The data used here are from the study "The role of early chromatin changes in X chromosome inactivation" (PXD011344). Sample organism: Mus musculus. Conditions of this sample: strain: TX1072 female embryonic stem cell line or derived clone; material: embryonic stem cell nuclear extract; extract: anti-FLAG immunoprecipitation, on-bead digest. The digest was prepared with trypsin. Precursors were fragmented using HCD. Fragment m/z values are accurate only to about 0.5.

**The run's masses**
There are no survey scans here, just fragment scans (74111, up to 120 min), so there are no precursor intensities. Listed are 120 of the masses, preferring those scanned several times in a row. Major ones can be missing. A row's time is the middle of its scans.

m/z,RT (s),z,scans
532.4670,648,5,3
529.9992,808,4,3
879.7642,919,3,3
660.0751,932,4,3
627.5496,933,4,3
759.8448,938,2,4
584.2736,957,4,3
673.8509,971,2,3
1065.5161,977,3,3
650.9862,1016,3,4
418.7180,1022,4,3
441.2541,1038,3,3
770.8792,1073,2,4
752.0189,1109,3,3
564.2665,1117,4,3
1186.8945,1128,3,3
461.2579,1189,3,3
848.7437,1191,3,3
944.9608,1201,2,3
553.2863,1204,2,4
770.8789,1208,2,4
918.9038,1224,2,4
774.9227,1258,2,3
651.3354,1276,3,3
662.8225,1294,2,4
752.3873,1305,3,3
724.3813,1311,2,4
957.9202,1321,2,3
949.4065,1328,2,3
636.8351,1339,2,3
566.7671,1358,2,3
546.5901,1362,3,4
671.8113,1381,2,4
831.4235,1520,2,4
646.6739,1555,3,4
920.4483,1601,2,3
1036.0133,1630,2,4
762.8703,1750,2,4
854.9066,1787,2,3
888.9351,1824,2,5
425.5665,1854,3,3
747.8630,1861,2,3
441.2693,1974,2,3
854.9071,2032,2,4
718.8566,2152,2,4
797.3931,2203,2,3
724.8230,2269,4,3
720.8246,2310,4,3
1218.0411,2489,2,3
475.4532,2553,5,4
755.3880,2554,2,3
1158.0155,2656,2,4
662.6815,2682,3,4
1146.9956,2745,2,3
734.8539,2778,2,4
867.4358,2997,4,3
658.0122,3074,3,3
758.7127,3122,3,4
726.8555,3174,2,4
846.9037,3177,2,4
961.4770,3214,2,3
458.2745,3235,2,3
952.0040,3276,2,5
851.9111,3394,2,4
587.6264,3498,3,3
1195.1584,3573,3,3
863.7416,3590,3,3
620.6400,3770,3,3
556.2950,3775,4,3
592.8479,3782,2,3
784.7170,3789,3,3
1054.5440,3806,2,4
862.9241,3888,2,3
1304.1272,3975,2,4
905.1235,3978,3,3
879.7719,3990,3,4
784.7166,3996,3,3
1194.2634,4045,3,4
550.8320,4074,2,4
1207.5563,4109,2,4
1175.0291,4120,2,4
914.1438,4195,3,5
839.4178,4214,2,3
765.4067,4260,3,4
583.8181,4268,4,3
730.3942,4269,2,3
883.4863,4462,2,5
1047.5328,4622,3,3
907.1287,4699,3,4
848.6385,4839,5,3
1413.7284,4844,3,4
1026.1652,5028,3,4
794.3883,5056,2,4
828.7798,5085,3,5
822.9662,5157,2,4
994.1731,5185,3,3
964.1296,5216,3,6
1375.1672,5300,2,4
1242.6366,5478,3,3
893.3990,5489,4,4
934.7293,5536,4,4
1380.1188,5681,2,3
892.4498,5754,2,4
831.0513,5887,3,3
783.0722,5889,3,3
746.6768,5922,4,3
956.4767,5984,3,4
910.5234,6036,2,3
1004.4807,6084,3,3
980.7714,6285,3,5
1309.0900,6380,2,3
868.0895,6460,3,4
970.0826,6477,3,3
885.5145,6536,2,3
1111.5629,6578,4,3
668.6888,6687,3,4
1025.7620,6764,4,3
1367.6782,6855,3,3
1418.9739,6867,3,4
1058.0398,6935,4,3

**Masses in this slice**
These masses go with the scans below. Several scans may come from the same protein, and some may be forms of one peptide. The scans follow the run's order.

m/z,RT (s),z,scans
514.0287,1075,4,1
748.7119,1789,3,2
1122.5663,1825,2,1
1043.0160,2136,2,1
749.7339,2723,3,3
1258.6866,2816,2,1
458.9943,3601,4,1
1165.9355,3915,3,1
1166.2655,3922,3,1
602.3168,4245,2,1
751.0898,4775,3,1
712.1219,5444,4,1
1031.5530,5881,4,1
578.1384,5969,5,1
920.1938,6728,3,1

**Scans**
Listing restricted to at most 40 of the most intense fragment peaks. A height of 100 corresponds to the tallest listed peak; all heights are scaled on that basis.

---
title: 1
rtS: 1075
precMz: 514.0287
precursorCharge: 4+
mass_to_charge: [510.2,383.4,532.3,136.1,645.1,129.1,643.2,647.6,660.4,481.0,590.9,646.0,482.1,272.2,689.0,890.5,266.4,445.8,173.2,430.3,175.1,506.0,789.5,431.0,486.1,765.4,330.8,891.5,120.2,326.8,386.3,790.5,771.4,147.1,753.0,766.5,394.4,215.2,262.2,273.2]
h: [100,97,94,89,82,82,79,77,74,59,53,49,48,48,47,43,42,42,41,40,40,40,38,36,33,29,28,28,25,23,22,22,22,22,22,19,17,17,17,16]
Candidate: LGIHKTDPSTLTEEEVRK
Conf.: 0.99
Source protein: Monofunctional C1-tetrahydrofolate synthase, mitochondrial (Mthfd1l, Q3V3R1)
Marked peaks: 383.4 is b7++ | 645.1 is y11++ | 129.1 is y1-H2O | 647.6 is y17+++ | 660.4 is y5 | 590.9 is y15+++ | 890.5 is y7 | 445.8 is y7++ | 430.3 is y11+++ | 789.5 is y6 | 765.4 is b7 | 330.8 is y5++ | 891.5 is y7 M+1 | 790.5 is y6 M+1 | 771.4 is y6-H2O | 147.1 is y1 | 753.0 is y13++ or b14-H2O++

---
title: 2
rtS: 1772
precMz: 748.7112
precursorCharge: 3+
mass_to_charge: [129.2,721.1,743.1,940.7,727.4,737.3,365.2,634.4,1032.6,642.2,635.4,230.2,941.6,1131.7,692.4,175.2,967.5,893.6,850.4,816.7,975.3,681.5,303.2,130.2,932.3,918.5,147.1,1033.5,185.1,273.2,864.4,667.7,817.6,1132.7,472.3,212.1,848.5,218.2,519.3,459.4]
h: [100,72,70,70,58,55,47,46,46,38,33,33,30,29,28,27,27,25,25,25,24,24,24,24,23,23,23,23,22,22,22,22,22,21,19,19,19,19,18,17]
Candidate: KTC[Dioxidation]TTVAFTQVNSEDKGALAK
Conf.: 0.35
Source protein: Large ribosomal subunit protein eL8 (Rpl7a, P12970), if the peptide is right
Marked peaks: 129.2 is y1-H2O | 743.1 is parent-H2O+++ | 940.7 is y18++ | 737.3 is b7 | 365.2 is b3 | 1032.6 is y10 | 230.2 is b2 | 1131.7 is y11 | 967.5 is b9-H2O | 893.6 is b16++ | 918.5 is y9 | 147.1 is y1 | 1033.5 is y10 M+1 | 1132.7 is y11 M+1 | 212.1 is b2-H2O | 218.2 is y2 | 459.4 is y5

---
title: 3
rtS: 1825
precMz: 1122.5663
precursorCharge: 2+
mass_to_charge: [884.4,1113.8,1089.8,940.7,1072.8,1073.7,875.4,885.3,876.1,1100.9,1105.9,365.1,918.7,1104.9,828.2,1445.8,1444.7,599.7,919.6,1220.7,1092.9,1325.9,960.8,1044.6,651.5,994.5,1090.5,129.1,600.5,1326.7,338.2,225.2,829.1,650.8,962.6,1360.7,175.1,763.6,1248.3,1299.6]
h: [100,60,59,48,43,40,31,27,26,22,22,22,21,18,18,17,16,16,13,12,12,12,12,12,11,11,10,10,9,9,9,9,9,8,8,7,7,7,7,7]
Candidate: not identified

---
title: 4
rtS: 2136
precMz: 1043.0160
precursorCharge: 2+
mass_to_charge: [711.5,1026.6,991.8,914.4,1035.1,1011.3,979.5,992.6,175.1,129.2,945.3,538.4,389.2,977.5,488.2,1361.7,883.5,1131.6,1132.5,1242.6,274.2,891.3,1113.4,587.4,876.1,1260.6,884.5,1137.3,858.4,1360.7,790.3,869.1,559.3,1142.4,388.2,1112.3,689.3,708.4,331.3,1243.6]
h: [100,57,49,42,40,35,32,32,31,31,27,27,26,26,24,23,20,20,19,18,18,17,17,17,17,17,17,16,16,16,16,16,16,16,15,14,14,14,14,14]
Candidate: TCTTVAFTQ[Deamidated]VNSEDKGALAK
Conf.: 0.40
Not ruled out: TCTTVAFTQVN[Deamidated]SEDKGALAK [0.40]
The fragments leave the site open.
Source protein: Large ribosomal subunit protein eL8 (Rpl7a, P12970), if the peptide is right
Marked peaks (best match): 129.2 is y1-H2O | 389.2 is b4-H2O | 488.2 is b5-H2O | 1361.7 is y13 | 1131.6 is y11 | 1242.6 is y12-H2O | 587.4 is y6 | 1260.6 is y12 | 790.3 is y15++ | 559.3 is b6-H2O | 331.3 is y3 | 1243.6 is y12-H2O M+1

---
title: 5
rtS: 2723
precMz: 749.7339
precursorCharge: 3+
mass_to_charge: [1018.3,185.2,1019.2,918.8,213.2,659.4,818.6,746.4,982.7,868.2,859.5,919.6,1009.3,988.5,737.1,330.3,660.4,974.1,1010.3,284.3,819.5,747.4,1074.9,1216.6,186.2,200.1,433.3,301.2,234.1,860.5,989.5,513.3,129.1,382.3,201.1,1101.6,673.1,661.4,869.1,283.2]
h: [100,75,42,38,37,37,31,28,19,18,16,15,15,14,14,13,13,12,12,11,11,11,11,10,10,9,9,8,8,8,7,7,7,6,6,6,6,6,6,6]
Candidate: VIAQTVYGAKDIELSPEAQSK
Conf.: 0.99
Source protein: Monofunctional C1-tetrahydrofolate synthase, mitochondrial (Mthfd1l, Q3V3R1)
Marked peaks: 1018.3 is y19++ | 185.2 is a2 | 918.8 is y17++ | 213.2 is b2 | 659.4 is y6 | 818.6 is y15++ | 746.4 is y7 | 982.7 is y18++ | 868.2 is y16++ | 859.5 is y8 | 988.5 is y9 | 737.1 is y14++ | 330.3 is y6++ | 660.4 is y6 M+1 | 284.3 is b3 | 747.4 is y7 M+1 | 1074.9 is y20++ | 1216.6 is y11 | 433.3 is y4 | 234.1 is y2 | 860.5 is y8 M+1 | 989.5 is y9 M+1 | 513.3 is b5 | 129.1 is y1-H2O | 1101.6 is y10 | 673.1 is y12++

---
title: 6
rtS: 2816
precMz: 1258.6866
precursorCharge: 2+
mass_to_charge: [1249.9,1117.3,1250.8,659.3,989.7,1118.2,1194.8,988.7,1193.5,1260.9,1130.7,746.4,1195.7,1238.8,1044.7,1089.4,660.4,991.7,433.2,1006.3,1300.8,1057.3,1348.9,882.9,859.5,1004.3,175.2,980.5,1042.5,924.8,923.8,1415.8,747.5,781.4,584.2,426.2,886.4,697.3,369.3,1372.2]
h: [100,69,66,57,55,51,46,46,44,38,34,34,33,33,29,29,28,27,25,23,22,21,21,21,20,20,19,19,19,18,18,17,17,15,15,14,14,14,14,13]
Relative to scan 5, this peptide measures about 269.18 Da heavier. Recurring here: scan 5's y4, y6, y7, y8 and y9.
Candidate: IRVIAQTVYGAKDIELSPEAQSK
Conf.: 0.90
Source protein: Monofunctional C1-tetrahydrofolate synthase, mitochondrial (Mthfd1l, Q3V3R1)
Marked peaks: 1249.9 is parent-H2O++ | 659.3 is y6 | 988.7 is y9 | 746.4 is y7 | 1044.7 is b9 | 660.4 is y6 M+1 | 433.2 is y4 | 1300.8 is b12 | 859.5 is y8 | 1042.5 is b19++ | 1415.8 is y13 or b13 | 747.5 is y7 M+1 | 369.3 is b3

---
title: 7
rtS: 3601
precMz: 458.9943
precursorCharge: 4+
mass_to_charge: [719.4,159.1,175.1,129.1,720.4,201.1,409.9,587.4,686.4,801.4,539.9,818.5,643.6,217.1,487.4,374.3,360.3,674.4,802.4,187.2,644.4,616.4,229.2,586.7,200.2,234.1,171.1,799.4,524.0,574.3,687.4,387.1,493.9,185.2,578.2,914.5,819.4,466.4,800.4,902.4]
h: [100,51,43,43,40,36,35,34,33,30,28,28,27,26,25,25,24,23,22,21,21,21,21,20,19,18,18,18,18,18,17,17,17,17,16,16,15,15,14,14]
Candidate: TDTRAEIDLVCELAKR
Conf.: 0.99
Source protein: Monofunctional C1-tetrahydrofolate synthase, mitochondrial (Mthfd1l, Q3V3R1)
Marked peaks: 719.4 is y6 | 175.1 is y1 | 720.4 is y6 M+1 | 409.9 is y7++ | 801.4 is y7-NH3 | 539.9 is y14+++ | 818.5 is y7 | 217.1 is b2 | 487.4 is y4 | 374.3 is y3 | 360.3 is y6++ | 674.4 is b6 | 616.4 is y5 | 524.0 is y9++ | 578.2 is y15+++ | 819.4 is y7 M+1 | 466.4 is y8++ | 902.4 is b8

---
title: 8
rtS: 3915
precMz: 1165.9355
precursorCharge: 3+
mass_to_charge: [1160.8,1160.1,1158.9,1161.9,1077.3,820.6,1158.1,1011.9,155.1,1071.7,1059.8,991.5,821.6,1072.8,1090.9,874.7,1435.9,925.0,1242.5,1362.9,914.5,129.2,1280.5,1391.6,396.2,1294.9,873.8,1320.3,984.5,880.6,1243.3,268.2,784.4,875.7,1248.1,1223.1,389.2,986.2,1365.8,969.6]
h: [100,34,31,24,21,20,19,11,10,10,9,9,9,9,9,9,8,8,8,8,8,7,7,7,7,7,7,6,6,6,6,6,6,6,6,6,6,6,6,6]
Candidate: GPIQSSGPTIQDYLNRPRPTWEEVKEQLEK
Conf.: 0.90
Source protein: Protein FAM133B (Fam133b, Q9CVI2)
Marked peaks: 1160.1 is parent-H2O+++ | 1158.1 is y18++ | 155.1 is b2 | 991.5 is b18++ | 925.0 is y22+++ | 129.2 is y1-H2O | 396.2 is b4 | 984.5 is y8-H2O | 268.2 is b3 | 1248.1 is b22++ | 389.2 is y3

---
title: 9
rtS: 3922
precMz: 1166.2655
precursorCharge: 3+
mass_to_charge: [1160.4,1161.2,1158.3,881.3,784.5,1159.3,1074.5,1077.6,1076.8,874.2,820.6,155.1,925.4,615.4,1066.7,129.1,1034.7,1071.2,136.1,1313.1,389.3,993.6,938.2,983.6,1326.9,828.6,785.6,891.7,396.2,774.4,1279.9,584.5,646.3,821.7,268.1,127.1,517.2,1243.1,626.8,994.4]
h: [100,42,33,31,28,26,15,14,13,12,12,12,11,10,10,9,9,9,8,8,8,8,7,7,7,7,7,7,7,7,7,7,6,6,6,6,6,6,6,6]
Candidate: GPIQSSGPTIQDYLNRPRPTWEEVKEQLEK via the M+1 peak
Conf.: 0.55
Not ruled out: GPIQSSGPTIQ[Deamidated]DYLNRPRPTWEEVKEQLEK [0.10]; GPIQSSGPTIQDYLN[Deamidated]RPRPTWEEVKEQLEK [0.10]
Source protein: Protein FAM133B (Fam133b, Q9CVI2), if the peptide is right
Marked peaks (best match): 1160.4 is parent-H2O+++ | 1158.3 is y18++ | 1074.5 is b28+++ | 1076.8 is y17++ | 155.1 is b2 | 1066.7 is b11 | 129.1 is y1-H2O | 1034.7 is y26+++ | 1071.2 is y27-H2O+++ | 136.1 is imm(Y) | 389.3 is y3 | 396.2 is b4 | 774.4 is y6 | 1279.9 is y20++ | 646.3 is y5 | 268.1 is b3 | 127.1 is a2 | 517.2 is y4

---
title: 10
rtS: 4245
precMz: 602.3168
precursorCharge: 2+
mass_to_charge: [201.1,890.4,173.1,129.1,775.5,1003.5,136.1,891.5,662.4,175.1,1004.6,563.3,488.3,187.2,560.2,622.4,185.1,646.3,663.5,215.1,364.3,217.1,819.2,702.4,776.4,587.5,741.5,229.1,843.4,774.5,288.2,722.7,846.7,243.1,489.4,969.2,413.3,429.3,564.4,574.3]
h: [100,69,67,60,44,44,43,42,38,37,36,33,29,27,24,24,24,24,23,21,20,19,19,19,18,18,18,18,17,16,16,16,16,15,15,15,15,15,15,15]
Candidate: AEIDLVCELAK
Conf.: 0.99
Source protein: Monofunctional C1-tetrahydrofolate synthase, mitochondrial (Mthfd1l, Q3V3R1)
Marked peaks: 201.1 is b2 | 890.4 is y8 | 173.1 is a2 | 129.1 is y1-H2O | 775.5 is y7 | 1003.5 is y9 | 891.5 is y8 M+1 | 662.4 is y6 | 1004.6 is y9 M+1 | 563.3 is y5 | 776.4 is y7 M+1 | 429.3 is b4 | 564.4 is y5 M+1

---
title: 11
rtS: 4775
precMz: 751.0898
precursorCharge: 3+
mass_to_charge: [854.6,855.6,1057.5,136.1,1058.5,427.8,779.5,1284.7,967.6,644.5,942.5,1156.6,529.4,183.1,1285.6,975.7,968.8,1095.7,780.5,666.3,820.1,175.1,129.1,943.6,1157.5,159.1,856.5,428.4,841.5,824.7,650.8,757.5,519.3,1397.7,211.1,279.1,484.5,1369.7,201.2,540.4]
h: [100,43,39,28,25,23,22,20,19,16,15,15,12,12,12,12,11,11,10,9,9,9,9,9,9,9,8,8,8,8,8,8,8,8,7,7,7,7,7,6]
Candidate: SRFQFLYDVQLPIVEKIR
Conf.: 0.99
Source protein: Monofunctional C1-tetrahydrofolate synthase, mitochondrial (Mthfd1l, Q3V3R1)
Marked peaks: 854.6 is y7 | 855.6 is y7 M+1 | 1057.5 is b8 | 136.1 is imm(Y) | 1058.5 is b8 M+1 | 427.8 is y7++ | 779.5 is b6 | 1284.7 is b10 | 967.6 is y8 | 644.5 is y5 | 942.5 is b7 | 1156.6 is b9 | 529.4 is b8++ or y13+++ | 1285.6 is b10 M+1 | 968.8 is y8 M+1 | 1095.7 is y9 | 780.5 is b6 M+1 | 666.3 is b5 | 175.1 is y1 | 943.6 is b7 M+1 | 1157.5 is b9 M+1 | 757.5 is y6 | 519.3 is b4 | 1397.7 is b11 | 484.5 is y8++ | 1369.7 is a11

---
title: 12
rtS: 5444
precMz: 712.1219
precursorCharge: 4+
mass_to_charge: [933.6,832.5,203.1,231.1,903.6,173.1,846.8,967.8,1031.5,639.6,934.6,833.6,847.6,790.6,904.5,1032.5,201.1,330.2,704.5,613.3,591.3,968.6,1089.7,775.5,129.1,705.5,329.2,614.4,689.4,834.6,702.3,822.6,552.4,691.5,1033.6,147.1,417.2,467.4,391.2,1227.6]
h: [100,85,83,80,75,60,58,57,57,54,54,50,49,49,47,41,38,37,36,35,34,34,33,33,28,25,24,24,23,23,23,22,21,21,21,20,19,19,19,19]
Candidate: MVVASDKDGQPVTAEDLGVTGALTVLMK
Conf.: 0.99
Source protein: Monofunctional C1-tetrahydrofolate synthase, mitochondrial (Mthfd1l, Q3V3R1)
Marked peaks: 933.6 is y9 | 832.5 is y8 | 203.1 is a2 | 231.1 is b2 | 1031.5 is b10 | 934.6 is y9 M+1 | 833.6 is y8 M+1 | 1032.5 is b10 M+1 | 330.2 is b3 | 704.5 is y6 | 591.3 is y5 | 1089.7 is y11 | 775.5 is y7 | 129.1 is y1-H2O | 822.6 is b16++ | 691.5 is b14-H2O++ | 147.1 is y1 | 417.2 is y8++ | 467.4 is y9++ | 391.2 is y3 | 1227.6 is b12

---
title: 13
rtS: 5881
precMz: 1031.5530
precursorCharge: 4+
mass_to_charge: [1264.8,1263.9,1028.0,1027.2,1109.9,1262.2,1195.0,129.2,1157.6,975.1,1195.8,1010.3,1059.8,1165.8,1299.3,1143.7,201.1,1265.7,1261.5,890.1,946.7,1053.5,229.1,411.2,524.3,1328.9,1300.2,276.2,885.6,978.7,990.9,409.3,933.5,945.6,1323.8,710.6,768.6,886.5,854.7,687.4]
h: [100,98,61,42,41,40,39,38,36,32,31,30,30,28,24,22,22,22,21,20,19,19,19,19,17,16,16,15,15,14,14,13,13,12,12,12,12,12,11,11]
Candidate: EVLSLLQEKNPAFKPVLVVIQAGDDNLMKDMNQNLAK
Conf.: 0.90
Source protein: Monofunctional C1-tetrahydrofolate synthase, mitochondrial (Mthfd1l, Q3V3R1)
Marked peaks: 1263.9 is y23++ | 1027.2 is parent-H2O++++ | 1109.9 is b20++ | 1195.0 is y32+++ | 129.2 is y1-H2O | 1010.3 is y18++ | 1059.8 is y19++ | 1165.8 is y21++ | 1299.3 is y35+++ | 201.1 is a2 or y2-NH3 | 1261.5 is y34+++ | 1053.5 is b19++ | 229.1 is b2 | 411.2 is b4-H2O | 524.3 is b5-H2O | 885.6 is y24+++ | 990.9 is y27+++ | 933.5 is y8 | 710.6 is y12++ | 687.4 is y6

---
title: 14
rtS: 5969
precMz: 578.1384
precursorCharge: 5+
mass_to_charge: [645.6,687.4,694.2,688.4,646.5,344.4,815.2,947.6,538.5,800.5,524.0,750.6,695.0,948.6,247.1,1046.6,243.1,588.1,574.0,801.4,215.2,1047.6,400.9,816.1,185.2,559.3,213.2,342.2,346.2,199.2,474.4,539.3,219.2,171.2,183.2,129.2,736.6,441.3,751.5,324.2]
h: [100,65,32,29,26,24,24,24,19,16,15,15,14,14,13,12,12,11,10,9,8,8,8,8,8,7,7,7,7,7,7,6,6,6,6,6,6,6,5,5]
Candidate: KAQLVVIAHDVDPIELVVFLPALCRK
Conf.: 0.90
Source protein: Large ribosomal subunit protein eL8 (Rpl7a, P12970)
Marked peaks: 645.6 is b12++ | 687.4 is y6 | 694.2 is b13++ | 688.4 is y6 M+1 | 344.4 is y6++ | 815.2 is b15++ | 947.6 is y8 | 538.5 is b10++ | 800.5 is y7 | 524.0 is y9++ | 750.6 is b14++ | 948.6 is y8 M+1 | 1046.6 is y9 | 588.1 is b11++ | 801.4 is y7 M+1 | 1047.6 is y9 M+1 | 400.9 is y7++ | 474.4 is y8++ | 183.2 is b2-NH3 | 129.2 is y1-H2O | 441.3 is b4

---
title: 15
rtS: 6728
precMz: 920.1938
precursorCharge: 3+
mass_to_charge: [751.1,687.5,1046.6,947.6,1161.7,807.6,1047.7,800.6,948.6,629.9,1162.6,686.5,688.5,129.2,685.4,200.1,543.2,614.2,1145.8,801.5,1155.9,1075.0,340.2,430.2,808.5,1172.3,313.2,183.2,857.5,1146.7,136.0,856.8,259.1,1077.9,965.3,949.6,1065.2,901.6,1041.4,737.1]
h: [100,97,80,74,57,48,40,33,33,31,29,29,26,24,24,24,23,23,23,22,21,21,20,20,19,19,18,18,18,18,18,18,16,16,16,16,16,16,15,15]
Against scan 14, the neutral mass is about 128.10 Da lighter. Shared peaks include that scan's y6 and y7. Moved by the same mass, divided by the ion's charge: that scan's b4 to 313.2 (b3 here), b13++ to 629.9 (b12++ here), b14++ to 686.5 (b13++ here).
Candidate: AQLVVIAHDVDPIELVVFLPALCRK
Conf.: 0.99
Source protein: Large ribosomal subunit protein eL8 (Rpl7a, P12970)
Marked peaks: 751.1 is b14++ or y13++ | 687.5 is y6 | 1046.6 is y9 or b10 | 947.6 is y8 or b9 | 1161.7 is b11 | 807.6 is b15++ | 800.6 is y7 | 629.9 is b12++ | 1162.6 is b11 M+1 | 686.5 is b13++ | 688.5 is y6 M+1 | 129.2 is y1-H2O | 200.1 is b2 | 1145.8 is y10 | 801.5 is y7 M+1 | 313.2 is b3 | 183.2 is b2-NH3 | 1146.7 is y10 M+1

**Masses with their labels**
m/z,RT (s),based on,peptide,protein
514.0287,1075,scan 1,LGIHKTDPSTLTEEEVRK,Mthfd1l
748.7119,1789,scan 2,KTC[Dioxidation]TTVAFTQVNSEDKGALAK (only a guess),"Rpl7a, if the peptide is right"
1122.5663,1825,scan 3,unknown,-
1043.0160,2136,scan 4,TCTTVAFTQ[Deamidated]VNSEDKGALAK (only a guess),"Rpl7a, if the peptide is right"
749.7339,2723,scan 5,VIAQTVYGAKDIELSPEAQSK,Mthfd1l
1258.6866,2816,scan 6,IRVIAQTVYGAKDIELSPEAQSK,Mthfd1l
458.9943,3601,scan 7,TDTRAEIDLVCELAKR,Mthfd1l
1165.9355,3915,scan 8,GPIQSSGPTIQDYLNRPRPTWEEVKEQLEK,Fam133b
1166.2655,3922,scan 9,GPIQSSGPTIQDYLNRPRPTWEEVKEQLEK via the M+1 peak (uncertain),"Fam133b, if the peptide is right"
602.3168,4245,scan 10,AEIDLVCELAK,Mthfd1l
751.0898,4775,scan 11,SRFQFLYDVQLPIVEKIR,Mthfd1l
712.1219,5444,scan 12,MVVASDKDGQPVTAEDLGVTGALTVLMK,Mthfd1l
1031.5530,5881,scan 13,EVLSLLQEKNPAFKPVLVVIQAGDDNLMKDMNQNLAK,Mthfd1l
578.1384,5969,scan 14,KAQLVVIAHDVDPIELVVFLPALCRK,Rpl7a
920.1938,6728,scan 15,AQLVVIAHDVDPIELVVFLPALCRK,Rpl7a

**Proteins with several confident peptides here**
- Scans 1, 5, 6, 7, 10, 11, 12 and 13: 8 peptides of Monofunctional C1-tetrahydrofolate synthase, mitochondrial (Mthfd1l, Q3V3R1). These scans cover residues 83-119, 542-559, 631-658, 803-818 and 852-890 of its 977 residues.
- Scans 14 and 15: 2 peptides of Large ribosomal subunit protein eL8 (Rpl7a, P12970). These scans cover residues 151-176 of its 266 residues. Scans 2 and 4 may belong here too.